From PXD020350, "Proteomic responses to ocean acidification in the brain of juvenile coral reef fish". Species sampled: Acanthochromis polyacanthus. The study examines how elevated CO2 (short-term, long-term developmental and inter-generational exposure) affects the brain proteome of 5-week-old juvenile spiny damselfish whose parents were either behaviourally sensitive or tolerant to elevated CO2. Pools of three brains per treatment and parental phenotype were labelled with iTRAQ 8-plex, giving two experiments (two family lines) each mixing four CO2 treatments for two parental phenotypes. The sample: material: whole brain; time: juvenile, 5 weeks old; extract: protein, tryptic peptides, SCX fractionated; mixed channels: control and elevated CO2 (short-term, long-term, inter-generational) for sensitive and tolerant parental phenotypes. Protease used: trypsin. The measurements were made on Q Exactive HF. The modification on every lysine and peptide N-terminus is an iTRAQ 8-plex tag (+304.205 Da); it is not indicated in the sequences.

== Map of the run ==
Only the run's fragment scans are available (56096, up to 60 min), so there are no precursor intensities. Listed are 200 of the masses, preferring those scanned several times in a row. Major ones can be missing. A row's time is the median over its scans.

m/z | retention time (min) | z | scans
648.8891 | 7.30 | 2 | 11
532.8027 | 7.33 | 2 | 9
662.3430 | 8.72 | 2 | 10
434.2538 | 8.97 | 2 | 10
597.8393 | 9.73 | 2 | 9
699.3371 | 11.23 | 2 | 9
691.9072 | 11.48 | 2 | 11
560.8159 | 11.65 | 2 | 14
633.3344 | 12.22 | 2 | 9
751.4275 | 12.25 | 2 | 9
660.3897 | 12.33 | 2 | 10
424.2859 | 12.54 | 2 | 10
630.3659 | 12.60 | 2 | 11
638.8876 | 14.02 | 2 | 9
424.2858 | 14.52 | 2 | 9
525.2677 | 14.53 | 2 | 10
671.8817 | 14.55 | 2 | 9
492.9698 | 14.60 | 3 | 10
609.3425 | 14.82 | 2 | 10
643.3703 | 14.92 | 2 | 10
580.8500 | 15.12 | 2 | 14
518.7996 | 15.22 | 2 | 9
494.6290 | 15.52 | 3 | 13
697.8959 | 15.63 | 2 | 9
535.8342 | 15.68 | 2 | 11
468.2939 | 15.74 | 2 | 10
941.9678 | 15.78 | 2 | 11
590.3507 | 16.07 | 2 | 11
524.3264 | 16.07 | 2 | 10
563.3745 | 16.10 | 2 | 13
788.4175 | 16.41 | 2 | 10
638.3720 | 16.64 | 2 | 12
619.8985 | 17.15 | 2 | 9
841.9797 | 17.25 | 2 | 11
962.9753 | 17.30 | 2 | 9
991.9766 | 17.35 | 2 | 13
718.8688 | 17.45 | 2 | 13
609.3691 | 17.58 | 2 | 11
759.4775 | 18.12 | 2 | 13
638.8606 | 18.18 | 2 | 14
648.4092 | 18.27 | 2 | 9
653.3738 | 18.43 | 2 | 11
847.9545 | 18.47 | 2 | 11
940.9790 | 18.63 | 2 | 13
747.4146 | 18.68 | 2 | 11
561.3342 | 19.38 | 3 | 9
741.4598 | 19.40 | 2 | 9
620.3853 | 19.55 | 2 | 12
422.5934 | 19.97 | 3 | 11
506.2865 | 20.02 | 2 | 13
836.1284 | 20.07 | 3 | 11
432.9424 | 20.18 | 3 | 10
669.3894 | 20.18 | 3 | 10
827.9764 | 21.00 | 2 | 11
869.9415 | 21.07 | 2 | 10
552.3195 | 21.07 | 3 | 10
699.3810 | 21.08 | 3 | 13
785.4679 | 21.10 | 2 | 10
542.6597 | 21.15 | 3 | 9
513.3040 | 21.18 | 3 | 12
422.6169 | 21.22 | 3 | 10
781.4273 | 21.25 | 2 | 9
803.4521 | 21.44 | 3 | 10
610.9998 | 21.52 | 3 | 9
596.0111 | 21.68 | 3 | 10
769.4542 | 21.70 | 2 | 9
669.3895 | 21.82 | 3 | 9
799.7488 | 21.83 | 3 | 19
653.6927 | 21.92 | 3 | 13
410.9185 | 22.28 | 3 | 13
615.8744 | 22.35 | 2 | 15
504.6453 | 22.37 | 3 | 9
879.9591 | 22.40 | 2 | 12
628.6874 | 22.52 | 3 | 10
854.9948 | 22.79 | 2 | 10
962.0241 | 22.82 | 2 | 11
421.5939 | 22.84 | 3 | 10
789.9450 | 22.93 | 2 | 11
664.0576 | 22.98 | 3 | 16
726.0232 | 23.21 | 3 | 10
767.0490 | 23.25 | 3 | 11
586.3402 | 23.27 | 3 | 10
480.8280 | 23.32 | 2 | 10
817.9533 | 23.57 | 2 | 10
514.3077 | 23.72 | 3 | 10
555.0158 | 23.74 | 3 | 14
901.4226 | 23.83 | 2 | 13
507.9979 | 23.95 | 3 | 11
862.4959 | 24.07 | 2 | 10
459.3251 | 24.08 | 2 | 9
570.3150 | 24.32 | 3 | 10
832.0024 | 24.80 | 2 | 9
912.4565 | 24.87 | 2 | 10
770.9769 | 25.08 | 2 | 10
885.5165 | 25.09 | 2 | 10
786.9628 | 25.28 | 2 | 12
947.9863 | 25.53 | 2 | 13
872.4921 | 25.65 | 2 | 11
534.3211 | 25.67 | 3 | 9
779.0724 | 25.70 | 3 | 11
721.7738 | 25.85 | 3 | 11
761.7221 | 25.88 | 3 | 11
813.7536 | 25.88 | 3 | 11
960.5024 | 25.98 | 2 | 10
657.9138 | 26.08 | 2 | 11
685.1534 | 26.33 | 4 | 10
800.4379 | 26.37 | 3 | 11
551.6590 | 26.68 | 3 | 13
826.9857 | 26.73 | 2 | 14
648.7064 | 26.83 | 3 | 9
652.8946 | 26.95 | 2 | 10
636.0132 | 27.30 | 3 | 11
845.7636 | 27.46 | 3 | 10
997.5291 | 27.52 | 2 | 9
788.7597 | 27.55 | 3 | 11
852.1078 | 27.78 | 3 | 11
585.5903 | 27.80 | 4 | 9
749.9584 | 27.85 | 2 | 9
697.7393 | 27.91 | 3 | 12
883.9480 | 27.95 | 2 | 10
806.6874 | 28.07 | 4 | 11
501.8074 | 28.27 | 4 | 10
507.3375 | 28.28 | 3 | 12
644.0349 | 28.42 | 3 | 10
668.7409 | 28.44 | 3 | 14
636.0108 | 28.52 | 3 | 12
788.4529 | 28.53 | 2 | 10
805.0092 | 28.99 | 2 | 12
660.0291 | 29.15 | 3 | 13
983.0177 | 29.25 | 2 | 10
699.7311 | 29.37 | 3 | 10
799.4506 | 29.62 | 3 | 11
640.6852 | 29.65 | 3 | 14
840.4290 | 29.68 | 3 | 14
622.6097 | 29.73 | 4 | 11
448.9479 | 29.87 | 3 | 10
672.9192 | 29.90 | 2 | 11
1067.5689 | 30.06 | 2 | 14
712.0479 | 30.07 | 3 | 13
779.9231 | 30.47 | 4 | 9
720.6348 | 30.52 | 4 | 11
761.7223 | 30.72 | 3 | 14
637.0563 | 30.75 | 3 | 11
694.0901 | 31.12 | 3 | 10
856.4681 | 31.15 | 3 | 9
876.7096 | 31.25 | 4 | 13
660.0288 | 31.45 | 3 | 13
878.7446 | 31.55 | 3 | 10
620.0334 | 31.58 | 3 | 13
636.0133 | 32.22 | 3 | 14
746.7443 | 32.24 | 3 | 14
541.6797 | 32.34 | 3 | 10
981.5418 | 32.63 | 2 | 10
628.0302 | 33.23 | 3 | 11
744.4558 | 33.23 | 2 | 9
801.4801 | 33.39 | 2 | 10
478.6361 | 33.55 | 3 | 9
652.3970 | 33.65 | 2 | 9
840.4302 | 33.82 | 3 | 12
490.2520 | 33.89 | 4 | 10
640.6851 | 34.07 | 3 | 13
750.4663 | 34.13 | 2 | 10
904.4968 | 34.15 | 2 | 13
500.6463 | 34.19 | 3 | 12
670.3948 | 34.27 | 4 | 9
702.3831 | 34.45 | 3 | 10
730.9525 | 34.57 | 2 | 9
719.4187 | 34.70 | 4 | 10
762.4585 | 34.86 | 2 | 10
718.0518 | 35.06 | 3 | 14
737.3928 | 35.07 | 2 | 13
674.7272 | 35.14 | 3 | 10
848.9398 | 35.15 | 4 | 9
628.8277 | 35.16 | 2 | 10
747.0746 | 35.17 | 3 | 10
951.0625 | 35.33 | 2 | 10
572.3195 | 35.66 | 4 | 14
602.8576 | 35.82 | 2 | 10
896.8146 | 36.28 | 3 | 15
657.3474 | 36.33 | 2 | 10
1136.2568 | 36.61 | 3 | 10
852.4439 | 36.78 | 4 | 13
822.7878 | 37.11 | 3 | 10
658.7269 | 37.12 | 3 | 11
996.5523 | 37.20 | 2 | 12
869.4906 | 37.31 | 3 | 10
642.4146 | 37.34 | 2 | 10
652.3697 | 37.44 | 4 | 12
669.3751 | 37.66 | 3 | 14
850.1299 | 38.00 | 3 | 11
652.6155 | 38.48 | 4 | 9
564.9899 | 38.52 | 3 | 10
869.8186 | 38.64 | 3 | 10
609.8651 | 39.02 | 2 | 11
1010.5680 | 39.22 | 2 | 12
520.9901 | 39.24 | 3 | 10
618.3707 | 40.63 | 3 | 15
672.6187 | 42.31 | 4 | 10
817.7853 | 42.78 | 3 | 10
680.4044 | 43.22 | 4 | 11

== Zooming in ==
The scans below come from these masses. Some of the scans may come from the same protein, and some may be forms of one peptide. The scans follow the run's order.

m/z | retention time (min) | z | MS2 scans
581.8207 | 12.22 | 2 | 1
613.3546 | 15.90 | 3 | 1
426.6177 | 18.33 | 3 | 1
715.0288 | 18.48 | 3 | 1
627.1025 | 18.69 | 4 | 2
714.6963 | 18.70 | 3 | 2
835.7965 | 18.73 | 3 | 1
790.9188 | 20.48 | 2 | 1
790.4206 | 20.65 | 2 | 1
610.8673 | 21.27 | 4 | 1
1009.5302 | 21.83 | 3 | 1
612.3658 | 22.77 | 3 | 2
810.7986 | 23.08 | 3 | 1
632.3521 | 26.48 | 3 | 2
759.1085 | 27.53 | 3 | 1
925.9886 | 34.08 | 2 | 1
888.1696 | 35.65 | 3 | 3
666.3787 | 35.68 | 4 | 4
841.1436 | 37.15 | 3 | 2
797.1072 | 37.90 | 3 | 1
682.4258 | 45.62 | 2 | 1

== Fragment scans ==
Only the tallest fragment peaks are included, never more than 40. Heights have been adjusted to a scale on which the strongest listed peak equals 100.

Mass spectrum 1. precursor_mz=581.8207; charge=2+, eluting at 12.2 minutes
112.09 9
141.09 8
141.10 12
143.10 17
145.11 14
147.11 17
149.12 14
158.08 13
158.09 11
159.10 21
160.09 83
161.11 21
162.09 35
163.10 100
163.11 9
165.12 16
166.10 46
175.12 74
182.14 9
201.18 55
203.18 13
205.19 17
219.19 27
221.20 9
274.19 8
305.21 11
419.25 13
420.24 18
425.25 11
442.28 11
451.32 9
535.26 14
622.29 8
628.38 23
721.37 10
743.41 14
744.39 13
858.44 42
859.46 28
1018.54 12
Proposed sequence: DDSVPVAR
Certainty: firm
Explained peaks: 112.09 -> immonium R-NH3 | 158.09 -> y1-NH3 | 175.12 -> y1 | 305.21 -> tag ion | 420.24 -> b1 | 425.25 -> y4-NH3 | 442.28 -> y4 | 535.26 -> b2 | 622.29 -> b3 | 628.38 -> y6 | 721.37 -> b4 | 743.41 -> y7

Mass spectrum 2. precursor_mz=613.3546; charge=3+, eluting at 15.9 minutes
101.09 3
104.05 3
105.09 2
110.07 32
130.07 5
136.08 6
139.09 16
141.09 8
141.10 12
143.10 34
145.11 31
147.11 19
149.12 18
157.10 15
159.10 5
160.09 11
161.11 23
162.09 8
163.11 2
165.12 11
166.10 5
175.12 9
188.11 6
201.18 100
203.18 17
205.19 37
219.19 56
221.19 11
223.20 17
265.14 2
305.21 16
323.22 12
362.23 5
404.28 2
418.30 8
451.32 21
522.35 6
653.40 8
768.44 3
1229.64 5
Proposed sequence: GKFEDMAK
Certainty: good
Explained peaks: 104.05 -> immonium M | 305.21 -> tag ion | 362.23 -> b1 | 451.32 -> y1 | 522.35 -> y2 | 653.40 -> y3 | 768.44 -> y4

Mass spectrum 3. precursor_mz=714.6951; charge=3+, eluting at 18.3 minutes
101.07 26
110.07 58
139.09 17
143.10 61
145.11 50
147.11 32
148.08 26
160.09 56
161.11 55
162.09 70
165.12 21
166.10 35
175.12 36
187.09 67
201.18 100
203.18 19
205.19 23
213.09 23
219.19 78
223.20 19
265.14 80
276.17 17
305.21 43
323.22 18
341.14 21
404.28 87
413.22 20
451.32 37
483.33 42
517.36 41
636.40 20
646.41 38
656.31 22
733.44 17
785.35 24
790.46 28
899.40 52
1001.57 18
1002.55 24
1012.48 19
Proposed sequence: VLESGPDQLNENEHTR
Certainty: firm
Explained peaks: 101.07 -> immonium Q | 110.07 -> immonium H | 175.12 -> y1 | 276.17 -> y2 | 305.21 -> tag ion | 341.14 -> internal PDQ | 404.28 -> b1 | 413.22 -> y3 | 517.36 -> b2 | 646.41 -> b3 | 656.31 -> y5 | 733.44 -> b4 | 785.35 -> y6 | 790.46 -> b5 | 899.40 -> y7 | 1002.55 -> b7 | 1012.48 -> y8

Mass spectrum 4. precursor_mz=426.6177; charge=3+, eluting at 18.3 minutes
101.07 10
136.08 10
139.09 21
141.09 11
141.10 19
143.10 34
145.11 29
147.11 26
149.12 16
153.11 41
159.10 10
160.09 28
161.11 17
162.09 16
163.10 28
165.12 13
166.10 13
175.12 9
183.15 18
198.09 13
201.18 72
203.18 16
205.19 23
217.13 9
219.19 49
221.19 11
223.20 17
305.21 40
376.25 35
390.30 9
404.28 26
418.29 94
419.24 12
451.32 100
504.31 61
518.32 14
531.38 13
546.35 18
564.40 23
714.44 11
Proposed sequence: AAGPLLK
Certainty: good
Explained peaks: 305.21 -> tag ion | 376.25 -> b1 | 451.32 -> y1 | 504.31 -> b3 | 564.40 -> y2 | 714.44 -> b5

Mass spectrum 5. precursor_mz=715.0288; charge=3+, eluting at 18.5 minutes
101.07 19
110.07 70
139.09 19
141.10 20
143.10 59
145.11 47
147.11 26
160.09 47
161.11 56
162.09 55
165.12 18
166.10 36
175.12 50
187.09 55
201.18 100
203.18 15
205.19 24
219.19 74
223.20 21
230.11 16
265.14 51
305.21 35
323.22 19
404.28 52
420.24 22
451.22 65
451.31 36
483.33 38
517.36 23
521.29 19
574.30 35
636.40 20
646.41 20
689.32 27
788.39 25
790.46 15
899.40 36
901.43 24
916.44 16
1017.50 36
Proposed sequence: VLESGPDQLNENEHTR picked at isotope +1
Certainty: fair
Explained peaks: 101.07 -> immonium Q | 110.07 -> immonium H | 175.12 -> y1 | 305.21 -> tag ion | 404.28 -> b1 | 517.36 -> b2 | 646.41 -> b3 | 790.46 -> b5 | 899.40 -> y7

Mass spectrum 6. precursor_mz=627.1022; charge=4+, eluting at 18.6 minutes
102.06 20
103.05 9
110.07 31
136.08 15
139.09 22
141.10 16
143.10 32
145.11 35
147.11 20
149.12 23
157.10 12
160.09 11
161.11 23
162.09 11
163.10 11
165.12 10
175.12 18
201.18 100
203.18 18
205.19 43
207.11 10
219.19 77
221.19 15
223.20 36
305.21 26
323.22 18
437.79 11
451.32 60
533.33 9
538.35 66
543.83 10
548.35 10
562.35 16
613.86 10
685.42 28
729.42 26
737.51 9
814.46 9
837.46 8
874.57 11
Proposed sequence: KHPDASVNFSEFSK
Certainty: firm
Explained peaks: 102.06 -> immonium E | 110.07 -> immonium H | 305.21 -> tag ion | 437.79 -> b2++ | 451.32 -> y1 | 538.35 -> y2 | 543.83 -> b4++ | 613.86 -> b6-H2O++ | 685.42 -> y3 | 729.42 -> b8++ | 737.51 -> b1 | 814.46 -> y4 | 837.46 -> b10-H2O++ | 874.57 -> b2

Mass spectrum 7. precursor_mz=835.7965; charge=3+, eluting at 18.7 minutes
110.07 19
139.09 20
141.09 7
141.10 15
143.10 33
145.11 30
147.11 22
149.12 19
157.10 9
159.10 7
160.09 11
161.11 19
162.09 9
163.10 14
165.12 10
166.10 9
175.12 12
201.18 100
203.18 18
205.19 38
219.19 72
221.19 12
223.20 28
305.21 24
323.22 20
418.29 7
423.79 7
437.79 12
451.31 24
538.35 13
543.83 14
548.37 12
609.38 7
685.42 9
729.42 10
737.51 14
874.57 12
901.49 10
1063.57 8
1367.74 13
The same neutral mass as scan 6, at another charge and at about the same time. Shared peaks include that scan's b1, b2, b2++, b4++, b8++, y1, y2 and y3.
Proposed sequence: KHPDASVNFSEFSK
Certainty: firm
Explained peaks: 110.07 -> immonium H | 305.21 -> tag ion | 437.79 -> b2++ | 451.31 -> y1 | 538.35 -> y2 | 543.83 -> b4++ | 685.42 -> y3 | 729.42 -> b8++ | 737.51 -> b1 | 874.57 -> b2 | 901.49 -> y5

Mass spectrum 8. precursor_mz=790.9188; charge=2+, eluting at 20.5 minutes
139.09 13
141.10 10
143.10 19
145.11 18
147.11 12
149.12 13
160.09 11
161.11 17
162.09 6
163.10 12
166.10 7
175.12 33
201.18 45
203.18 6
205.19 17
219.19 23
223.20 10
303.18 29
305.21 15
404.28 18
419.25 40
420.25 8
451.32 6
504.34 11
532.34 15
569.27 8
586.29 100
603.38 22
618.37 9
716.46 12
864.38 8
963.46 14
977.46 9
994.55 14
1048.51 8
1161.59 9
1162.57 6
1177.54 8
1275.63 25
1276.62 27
Proposed sequence: NLAIYDGPEQR picked at isotope +1
Certainty: firm
Explained peaks: 175.12 -> y1 | 303.18 -> y2 | 305.21 -> tag ion | 419.25 -> b1 | 504.34 -> a2 | 532.34 -> b2 | 569.27 -> y5-NH3 | 586.29 -> y5 | 603.38 -> b3 | 716.46 -> b4 | 864.38 -> y7 | 977.46 -> y8 | 994.55 -> b6 | 1048.51 -> y9 | 1161.59 -> y10

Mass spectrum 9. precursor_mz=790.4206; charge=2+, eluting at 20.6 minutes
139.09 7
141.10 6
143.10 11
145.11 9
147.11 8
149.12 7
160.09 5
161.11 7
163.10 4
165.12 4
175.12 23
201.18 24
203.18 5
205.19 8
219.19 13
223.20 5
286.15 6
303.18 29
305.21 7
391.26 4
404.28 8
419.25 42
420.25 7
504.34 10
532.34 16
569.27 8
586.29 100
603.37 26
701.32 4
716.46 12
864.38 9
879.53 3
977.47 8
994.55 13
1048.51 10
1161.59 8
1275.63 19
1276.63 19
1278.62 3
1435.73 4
Proposed sequence: NLAIYDGPEQR
Certainty: firm
Explained peaks: 175.12 -> y1 | 286.15 -> y2-NH3 | 303.18 -> y2 | 305.21 -> tag ion | 391.26 -> a1 | 419.25 -> b1 | 504.34 -> a2 | 532.34 -> b2 | 569.27 -> y5-NH3 | 586.29 -> y5 | 603.37 -> b3 | 701.32 -> y6 | 716.46 -> b4 | 864.38 -> y7 | 879.53 -> b5 | 977.47 -> y8 | 994.55 -> b6 | 1048.51 -> y9 | 1161.59 -> y10

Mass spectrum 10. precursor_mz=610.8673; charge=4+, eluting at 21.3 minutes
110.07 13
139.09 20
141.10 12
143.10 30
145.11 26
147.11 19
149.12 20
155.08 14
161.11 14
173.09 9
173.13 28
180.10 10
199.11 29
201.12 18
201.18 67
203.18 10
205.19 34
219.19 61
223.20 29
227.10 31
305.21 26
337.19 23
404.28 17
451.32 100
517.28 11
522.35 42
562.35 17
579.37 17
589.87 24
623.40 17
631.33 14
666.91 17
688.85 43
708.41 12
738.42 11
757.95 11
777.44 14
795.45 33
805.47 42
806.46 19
Proposed sequence: VKVENPGLSIGDTAK
Certainty: firm
Explained peaks: 305.21 -> tag ion | 404.28 -> b1 | 451.32 -> y1 | 522.35 -> y2 | 589.87 -> b5++ | 623.40 -> y3 | 666.91 -> b7++ | 738.42 -> y4 | 757.95 -> b9-H2O++ | 777.44 -> y5-H2O | 795.45 -> y5

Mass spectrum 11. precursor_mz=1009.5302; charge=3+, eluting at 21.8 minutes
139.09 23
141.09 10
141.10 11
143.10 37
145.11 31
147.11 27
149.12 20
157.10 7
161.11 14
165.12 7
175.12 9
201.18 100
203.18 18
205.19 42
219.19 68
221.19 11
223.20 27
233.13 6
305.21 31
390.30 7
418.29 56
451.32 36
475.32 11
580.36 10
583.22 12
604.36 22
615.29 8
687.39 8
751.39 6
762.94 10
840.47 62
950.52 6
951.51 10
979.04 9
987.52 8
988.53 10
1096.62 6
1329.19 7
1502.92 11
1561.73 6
Proposed sequence: LGEM(+15.99)WNSSSAENKQPYEK
Certainty: fair
Other candidates: LGEM(+15.99)WNSTAAEDKQPYEK picked at isotope +1 (speculative)
Explained peaks under the best match: 305.21 -> tag ion | 390.30 -> a1 | 418.29 -> b1 | 451.32 -> y1 | 475.32 -> b2 | 580.36 -> y2 | 604.36 -> b3 | 687.39 -> b4-CH4SO | 751.39 -> b4 | 840.47 -> y4 | 950.52 -> y5-H2O | 951.51 -> y5-NH3 | 987.52 -> b6-CH4SO | 988.53 -> y12++

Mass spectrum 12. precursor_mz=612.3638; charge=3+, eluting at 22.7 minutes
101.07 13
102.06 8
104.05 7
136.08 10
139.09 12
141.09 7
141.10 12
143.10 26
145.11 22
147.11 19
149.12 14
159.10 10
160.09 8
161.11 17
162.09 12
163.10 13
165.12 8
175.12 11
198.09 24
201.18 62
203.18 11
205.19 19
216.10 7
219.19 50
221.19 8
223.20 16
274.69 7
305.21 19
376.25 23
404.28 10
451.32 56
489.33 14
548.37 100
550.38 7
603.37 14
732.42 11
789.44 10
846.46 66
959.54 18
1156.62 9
Proposed sequence: ALNEGGIQSLPK
Certainty: firm
Explained peaks: 101.07 -> immonium Q | 102.06 -> immonium E | 198.09 -> internal QS-H2O | 216.10 -> internal QS | 274.69 -> y2++ | 305.21 -> tag ion | 376.25 -> b1 | 451.32 -> y1 | 489.33 -> b2 | 548.37 -> y2 | 603.37 -> b3 | 732.42 -> b4 | 789.44 -> b5 | 846.46 -> b6 | 959.54 -> b7 | 1156.62 -> b9-H2O

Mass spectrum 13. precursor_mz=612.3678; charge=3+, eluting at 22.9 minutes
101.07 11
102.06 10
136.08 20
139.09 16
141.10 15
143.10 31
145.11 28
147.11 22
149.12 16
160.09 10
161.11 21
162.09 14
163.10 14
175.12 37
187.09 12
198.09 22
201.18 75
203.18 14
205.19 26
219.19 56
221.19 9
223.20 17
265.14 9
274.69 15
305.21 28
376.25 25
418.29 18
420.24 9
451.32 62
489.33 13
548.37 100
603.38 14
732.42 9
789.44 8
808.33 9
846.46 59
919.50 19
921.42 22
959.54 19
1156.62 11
The same precursor as scan 12 and at about the same time. Recurring here: that scan's b3, b4, b5, b6, b7, y1, y2 and y2++.
Proposed sequence: ALNEGGIQSLPK
Certainty: firm
Explained peaks: 101.07 -> immonium Q | 102.06 -> immonium E | 274.69 -> y2++ | 305.21 -> tag ion | 376.25 -> b1 | 451.32 -> y1 | 489.33 -> b2 | 548.37 -> y2 | 603.38 -> b3 | 732.42 -> b4 | 789.44 -> b5 | 846.46 -> b6 | 959.54 -> b7 | 1156.62 -> b9-H2O

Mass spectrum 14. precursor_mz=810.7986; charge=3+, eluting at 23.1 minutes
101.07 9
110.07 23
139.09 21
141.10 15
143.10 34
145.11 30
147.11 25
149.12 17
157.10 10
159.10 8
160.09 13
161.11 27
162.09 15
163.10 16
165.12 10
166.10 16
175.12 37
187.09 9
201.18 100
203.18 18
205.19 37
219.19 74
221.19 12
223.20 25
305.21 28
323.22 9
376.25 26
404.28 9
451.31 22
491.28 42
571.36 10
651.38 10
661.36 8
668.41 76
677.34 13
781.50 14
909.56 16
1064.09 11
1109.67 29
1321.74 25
Proposed sequence: ADGEKPDTVQLPPVTVR
Certainty: firm
Explained peaks: 101.07 -> immonium Q | 175.12 -> y1 | 305.21 -> tag ion | 376.25 -> b1 | 491.28 -> b2 | 571.36 -> y5 | 651.38 -> y6-NH3 | 661.36 -> b7++ | 668.41 -> y6 | 677.34 -> b4 | 781.50 -> y7 | 909.56 -> y8 | 1109.67 -> y10 | 1321.74 -> b7

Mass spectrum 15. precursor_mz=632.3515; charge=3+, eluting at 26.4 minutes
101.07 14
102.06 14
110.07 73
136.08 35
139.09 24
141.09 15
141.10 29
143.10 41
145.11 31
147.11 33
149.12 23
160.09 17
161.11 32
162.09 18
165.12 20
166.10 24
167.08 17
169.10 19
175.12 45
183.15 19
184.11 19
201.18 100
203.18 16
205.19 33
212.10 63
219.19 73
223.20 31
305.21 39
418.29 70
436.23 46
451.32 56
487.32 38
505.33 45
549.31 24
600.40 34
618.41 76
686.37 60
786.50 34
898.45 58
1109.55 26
Proposed sequence: ISLPAPNPDHIGGFR
Certainty: firm
Explained peaks: 110.07 -> immonium H | 141.10 -> internal PA-CO | 169.10 -> internal PA | 175.12 -> y1 | 184.11 -> internal PN-CO | 212.10 -> internal PN | 305.21 -> tag ion | 418.29 -> b1 | 436.23 -> y4 | 487.32 -> b2-H2O | 505.33 -> b2 | 549.31 -> y5 | 600.40 -> b3-H2O | 618.41 -> b3 | 686.37 -> y6 | 786.50 -> b5 | 898.45 -> y8 | 1109.55 -> y10

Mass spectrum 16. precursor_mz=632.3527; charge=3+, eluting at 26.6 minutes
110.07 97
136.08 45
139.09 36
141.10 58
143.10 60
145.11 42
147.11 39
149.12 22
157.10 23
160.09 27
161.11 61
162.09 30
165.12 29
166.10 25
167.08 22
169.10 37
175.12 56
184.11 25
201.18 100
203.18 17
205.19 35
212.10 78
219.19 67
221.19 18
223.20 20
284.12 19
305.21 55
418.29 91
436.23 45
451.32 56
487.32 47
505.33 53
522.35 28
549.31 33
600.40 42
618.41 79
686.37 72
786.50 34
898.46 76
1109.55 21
Same precursor as scan 15 and at about the same time. Recurring here: that scan's b3, b5, y1, y4, y5, y6, y8 and y10.
Proposed sequence: ISLPAPNPDHIGGFR
Certainty: firm
Explained peaks: 110.07 -> immonium H | 141.10 -> internal PA-CO | 169.10 -> internal PA | 175.12 -> y1 | 184.11 -> internal PN-CO | 212.10 -> internal PN | 305.21 -> tag ion | 418.29 -> b1 | 436.23 -> y4 | 487.32 -> b2-H2O | 505.33 -> b2 | 549.31 -> y5 | 600.40 -> b3-H2O | 618.41 -> b3 | 686.37 -> y6 | 786.50 -> b5 | 898.46 -> y8 | 1109.55 -> y10

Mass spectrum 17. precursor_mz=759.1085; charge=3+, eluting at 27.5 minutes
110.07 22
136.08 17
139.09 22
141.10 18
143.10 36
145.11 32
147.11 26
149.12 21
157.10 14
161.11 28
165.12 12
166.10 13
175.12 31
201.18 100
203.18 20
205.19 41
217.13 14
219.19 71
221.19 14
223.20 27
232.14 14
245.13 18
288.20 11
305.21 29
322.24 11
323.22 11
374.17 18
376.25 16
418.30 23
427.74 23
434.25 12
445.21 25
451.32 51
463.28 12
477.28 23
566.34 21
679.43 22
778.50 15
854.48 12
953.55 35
Proposed sequence: unassigned

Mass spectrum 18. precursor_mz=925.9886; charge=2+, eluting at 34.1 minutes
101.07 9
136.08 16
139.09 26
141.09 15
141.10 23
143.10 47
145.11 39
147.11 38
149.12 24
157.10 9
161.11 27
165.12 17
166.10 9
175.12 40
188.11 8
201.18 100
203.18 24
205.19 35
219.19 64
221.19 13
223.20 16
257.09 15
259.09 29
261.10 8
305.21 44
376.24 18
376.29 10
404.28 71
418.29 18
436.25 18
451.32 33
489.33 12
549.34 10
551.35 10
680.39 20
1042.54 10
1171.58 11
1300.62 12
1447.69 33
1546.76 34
Proposed sequence: VFEEYTQALYQR
Certainty: good
Explained peaks: 101.07 -> immonium Q | 136.08 -> immonium Y | 175.12 -> y1 | 376.29 -> a1 | 404.28 -> b1 | 551.35 -> b2 | 680.39 -> b3 | 1042.54 -> y8 | 1171.58 -> y9 | 1300.62 -> y10 | 1447.69 -> y11

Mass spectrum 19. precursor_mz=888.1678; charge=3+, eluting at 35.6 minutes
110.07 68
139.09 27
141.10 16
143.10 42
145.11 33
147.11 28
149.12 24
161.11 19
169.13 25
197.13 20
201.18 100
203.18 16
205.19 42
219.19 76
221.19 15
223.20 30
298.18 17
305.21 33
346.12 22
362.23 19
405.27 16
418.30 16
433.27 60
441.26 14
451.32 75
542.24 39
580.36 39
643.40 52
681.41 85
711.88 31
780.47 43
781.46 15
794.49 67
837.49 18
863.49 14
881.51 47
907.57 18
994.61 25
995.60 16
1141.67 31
Proposed sequence: GAPLHTPVTEDVFSILTEK
Certainty: firm
Explained peaks: 110.07 -> immonium H | 169.13 -> internal PV-CO | 197.13 -> internal PV | 298.18 -> internal TPV | 305.21 -> tag ion | 346.12 -> internal TED | 362.23 -> b1 | 405.27 -> a2 | 433.27 -> b2 | 441.26 -> b6++ | 451.32 -> y1 | 542.24 -> internal PVTED | 580.36 -> y2 | 643.40 -> b4 | 681.41 -> y3 | 711.88 -> b11++ | 780.47 -> b5 | 794.49 -> y4 | 863.49 -> b6-H2O | 881.51 -> b6 | 907.57 -> y5 | 994.61 -> y6 | 1141.67 -> y7

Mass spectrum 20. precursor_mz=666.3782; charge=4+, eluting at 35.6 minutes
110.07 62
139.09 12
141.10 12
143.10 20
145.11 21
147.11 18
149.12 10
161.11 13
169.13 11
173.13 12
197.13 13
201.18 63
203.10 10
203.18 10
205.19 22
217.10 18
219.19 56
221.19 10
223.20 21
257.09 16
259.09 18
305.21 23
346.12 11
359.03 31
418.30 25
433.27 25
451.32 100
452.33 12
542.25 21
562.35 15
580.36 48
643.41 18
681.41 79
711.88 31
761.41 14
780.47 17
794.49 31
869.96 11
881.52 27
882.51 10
Same neutral mass as scan 19, at another charge and at about the same time. The peaks in common include that scan's b4, b5, b6, b11++, y1, y2, y3 and y4.
Proposed sequence: GAPLHTPVTEDVFSILTEK
Certainty: firm
Explained peaks: 110.07 -> immonium H | 169.13 -> internal PV-CO | 197.13 -> internal PV | 305.21 -> tag ion | 346.12 -> internal TED | 433.27 -> b2 | 451.32 -> y1 | 542.25 -> internal PVTED | 562.35 -> y2-H2O | 580.36 -> y2 | 643.41 -> b4 | 681.41 -> y3 | 711.88 -> b11++ | 761.41 -> b12++ | 780.47 -> b5 | 794.49 -> y4 | 881.52 -> b6

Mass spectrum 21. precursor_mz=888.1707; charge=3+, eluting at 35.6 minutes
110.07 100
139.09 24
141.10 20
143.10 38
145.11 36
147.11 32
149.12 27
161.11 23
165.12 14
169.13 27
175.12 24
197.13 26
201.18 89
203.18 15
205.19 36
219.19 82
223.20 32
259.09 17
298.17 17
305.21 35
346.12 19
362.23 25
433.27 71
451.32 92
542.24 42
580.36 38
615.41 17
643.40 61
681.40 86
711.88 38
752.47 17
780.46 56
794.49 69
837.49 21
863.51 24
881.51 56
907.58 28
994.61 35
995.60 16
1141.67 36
The same neutral mass as scan 20, at another charge and at about the same time. The peaks in common include scan 20's b4, b5, b6, b11++, y1, y2, y3 and y4.
Proposed sequence: GAPLHTPVTEDVFSILTEK
Certainty: firm
Explained peaks: 110.07 -> immonium H | 169.13 -> internal PV-CO | 197.13 -> internal PV | 298.17 -> internal TPV | 305.21 -> tag ion | 346.12 -> internal TED | 362.23 -> b1 | 433.27 -> b2 | 451.32 -> y1 | 542.24 -> internal PVTED | 580.36 -> y2 | 615.41 -> a4 | 643.40 -> b4 | 681.40 -> y3 | 711.88 -> b11++ | 752.47 -> a5 | 780.46 -> b5 | 794.49 -> y4 | 863.51 -> b6-H2O | 881.51 -> b6 | 907.58 -> y5 | 994.61 -> y6 | 1141.67 -> y7

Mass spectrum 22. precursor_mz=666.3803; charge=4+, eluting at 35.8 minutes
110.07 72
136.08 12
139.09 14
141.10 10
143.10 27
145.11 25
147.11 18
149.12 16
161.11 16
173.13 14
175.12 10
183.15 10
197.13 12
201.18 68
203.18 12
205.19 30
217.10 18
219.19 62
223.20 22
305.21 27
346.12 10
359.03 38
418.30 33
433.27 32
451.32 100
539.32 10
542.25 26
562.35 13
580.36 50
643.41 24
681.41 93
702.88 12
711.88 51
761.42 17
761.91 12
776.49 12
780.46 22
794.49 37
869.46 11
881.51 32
Same neutral mass as scan 21, at another charge and at about the same time. Recurring here: that scan's b4, b5, b6, b11++, y1, y2, y3 and y4.
Proposed sequence: GAPLHTPVTEDVFSILTEK
Certainty: firm
Explained peaks: 110.07 -> immonium H | 197.13 -> internal PV | 305.21 -> tag ion | 346.12 -> internal TED | 433.27 -> b2 | 451.32 -> y1 | 539.32 -> b8++ | 542.25 -> internal PVTED | 562.35 -> y2-H2O | 580.36 -> y2 | 643.41 -> b4 | 681.41 -> y3 | 702.88 -> b11-H2O++ | 711.88 -> b11++ | 761.42 -> b12++ | 776.49 -> y4-H2O | 780.46 -> b5 | 794.49 -> y4 | 869.46 -> b14-H2O++ | 881.51 -> b6

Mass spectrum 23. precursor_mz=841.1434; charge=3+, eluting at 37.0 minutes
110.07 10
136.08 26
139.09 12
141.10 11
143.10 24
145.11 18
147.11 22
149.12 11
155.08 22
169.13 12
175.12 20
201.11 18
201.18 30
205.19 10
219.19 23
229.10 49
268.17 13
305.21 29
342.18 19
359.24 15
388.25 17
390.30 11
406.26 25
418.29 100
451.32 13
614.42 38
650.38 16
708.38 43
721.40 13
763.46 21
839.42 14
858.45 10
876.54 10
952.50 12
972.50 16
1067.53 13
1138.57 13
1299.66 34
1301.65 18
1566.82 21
Proposed sequence: IPVPMLPGLPMVNHGNYIVR
Certainty: good
Explained peaks: 110.07 -> immonium H | 136.08 -> immonium Y | 175.12 -> y1 | 268.17 -> internal LPG | 305.21 -> tag ion | 342.18 -> internal PML | 390.30 -> a1 | 418.29 -> b1 | 614.42 -> b3 | 721.40 -> y6 | 858.45 -> y7 | 972.50 -> y8 | 1299.66 -> y11 | 1566.82 -> y14
Likely co-fragmented peptide: TPFLLSGTTYADLMPHDLAR [z=3] - 359.24 -> y3 | 650.38 -> b3 | 708.38 -> y6 | 763.46 -> b4 | 839.42 -> y7 | 876.54 -> b5 | 952.50 -> y8 | 1067.53 -> y9

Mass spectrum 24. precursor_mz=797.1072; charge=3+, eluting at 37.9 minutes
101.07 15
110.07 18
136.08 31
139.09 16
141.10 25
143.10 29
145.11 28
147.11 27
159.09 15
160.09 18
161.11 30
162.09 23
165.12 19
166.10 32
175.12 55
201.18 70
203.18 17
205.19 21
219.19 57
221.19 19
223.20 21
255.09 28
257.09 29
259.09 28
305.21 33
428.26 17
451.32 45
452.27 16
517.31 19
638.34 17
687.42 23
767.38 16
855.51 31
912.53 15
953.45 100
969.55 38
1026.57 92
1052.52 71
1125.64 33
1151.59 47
Proposed sequence: FADEADVVIVGGGPAGLSAAIR
Certainty: firm
Explained peaks: 175.12 -> y1 | 305.21 -> tag ion | 428.26 -> y9++ | 517.31 -> y5 | 638.34 -> b3 | 687.42 -> y7 | 767.38 -> b4 | 855.51 -> y9 | 912.53 -> y10 | 953.45 -> b6 | 969.55 -> y11 | 1026.57 -> y12 | 1052.52 -> b7 | 1125.64 -> y13 | 1151.59 -> b8

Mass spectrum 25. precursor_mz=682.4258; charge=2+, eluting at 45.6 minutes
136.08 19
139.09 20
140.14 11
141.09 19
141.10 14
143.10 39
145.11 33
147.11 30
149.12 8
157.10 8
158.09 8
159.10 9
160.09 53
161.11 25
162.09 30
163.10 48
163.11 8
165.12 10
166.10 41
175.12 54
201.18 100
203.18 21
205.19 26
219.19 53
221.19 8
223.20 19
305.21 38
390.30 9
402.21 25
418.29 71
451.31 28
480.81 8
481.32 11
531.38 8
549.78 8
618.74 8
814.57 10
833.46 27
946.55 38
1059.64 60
Proposed sequence: LLGLLMPFR
Certainty: firm
Explained peaks: 158.09 -> y1-NH3 | 175.12 -> y1 | 390.30 -> a1 | 402.21 -> y3-NH3 | 418.29 -> b1 | 531.38 -> b2 | 814.57 -> b5 | 833.46 -> y7 | 946.55 -> y8

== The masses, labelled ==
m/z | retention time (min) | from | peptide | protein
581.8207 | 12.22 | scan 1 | DDSVPVAR | Electron transfer flavoprotein-ubiquinone oxidoreductase (A0A3Q1H0F5)
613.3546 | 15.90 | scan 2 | GKFEDMAK | High mobility group box 1b (A0A3Q1EJ74)
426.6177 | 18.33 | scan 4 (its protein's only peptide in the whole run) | AAGPLLK | Mono-ADP ribosylhydrolase 1 (A0A3Q1F3E1) (rests on one peptide)
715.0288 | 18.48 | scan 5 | VLESGPDQLNENEHTR picked at isotope +1 (uncertain) | [Pyruvate dehydrogenase [acetyl-transferring]]-phosphatase 1, mitochondrial (A0A3Q1FSG7), if the peptide is right
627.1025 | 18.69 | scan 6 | KHPDASVNFSEFSK | High mobility group box 1b (A0A3Q1EJ74)
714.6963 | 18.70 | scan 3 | VLESGPDQLNENEHTR | [Pyruvate dehydrogenase [acetyl-transferring]]-phosphatase 1, mitochondrial (A0A3Q1FSG7)
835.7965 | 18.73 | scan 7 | KHPDASVNFSEFSK | High mobility group box 1b (A0A3Q1EJ74)
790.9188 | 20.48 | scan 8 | NLAIYDGPEQR picked at isotope +1 | Electron transfer flavoprotein-ubiquinone oxidoreductase (A0A3Q1H0F5)
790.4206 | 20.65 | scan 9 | NLAIYDGPEQR | Electron transfer flavoprotein-ubiquinone oxidoreductase (A0A3Q1H0F5)
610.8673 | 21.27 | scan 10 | VKVENPGLSIGDTAK | High mobility group box 1b (A0A3Q1EJ74)
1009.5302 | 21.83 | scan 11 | LGEM(+15.99)WNSSSAENKQPYEK (uncertain) | High mobility group box 1b (A0A3Q1EJ74), if the peptide is right
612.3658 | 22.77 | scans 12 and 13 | ALNEGGIQSLPK | Electron transfer flavoprotein-ubiquinone oxidoreductase (A0A3Q1H0F5)
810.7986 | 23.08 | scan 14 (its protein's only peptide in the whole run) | ADGEKPDTVQLPPVTVR | Protein-L-isoaspartate O-methyltransferase domain-containing protein 1 (A0A3Q1GNL2) (rests on one peptide)
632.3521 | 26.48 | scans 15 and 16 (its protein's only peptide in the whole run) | ISLPAPNPDHIGGFR | Solute carrier family 25 member 13 (A0A3Q1GTW3) (rests on one peptide)
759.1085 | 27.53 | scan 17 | no label | -
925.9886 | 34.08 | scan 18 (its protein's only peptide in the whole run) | VFEEYTQALYQR | Selenoprotein T (A0A3Q1G695) (rests on one peptide)
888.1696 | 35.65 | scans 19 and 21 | GAPLHTPVTEDVFSILTEK | Electron transfer flavoprotein-ubiquinone oxidoreductase (A0A3Q1H0F5)
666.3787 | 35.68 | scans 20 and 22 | GAPLHTPVTEDVFSILTEK | Electron transfer flavoprotein-ubiquinone oxidoreductase (A0A3Q1H0F5)
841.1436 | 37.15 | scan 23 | IPVPMLPGLPMVNHGNYIVR | Electron transfer flavoprotein-ubiquinone oxidoreductase (A0A3Q1H0F5)
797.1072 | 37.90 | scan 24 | FADEADVVIVGGGPAGLSAAIR | Electron transfer flavoprotein-ubiquinone oxidoreductase (A0A3Q1H0F5)
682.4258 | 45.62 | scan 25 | LLGLLMPFR | [Pyruvate dehydrogenase [acetyl-transferring]]-phosphatase 1, mitochondrial (A0A3Q1FSG7)

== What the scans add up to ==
- Scans 1, 8, 9, 12, 13, 19, 20, 21, 22, 23 and 24: 6 peptides of Electron transfer flavoprotein-ubiquinone oxidoreductase (A0A3Q1H0F5). These scans cover residues 70-91, 140-158, 161-180, 370-381 and 546-564 of its 622 residues.
- Scans 2, 6, 7 and 10: 3 peptides of High mobility group box 1b (A0A3Q1EJ74). These scans cover residues 29-42, 57-64 and 112-126 of its 200 residues. Scan 11 may belong here too.
- Scans 3 and 25: 2 peptides of [Pyruvate dehydrogenase [acetyl-transferring]]-phosphatase 1, mitochondrial (A0A3Q1FSG7). These scans cover residues 332-340 and 357-372 of its 534 residues. Scan 5 may belong here too.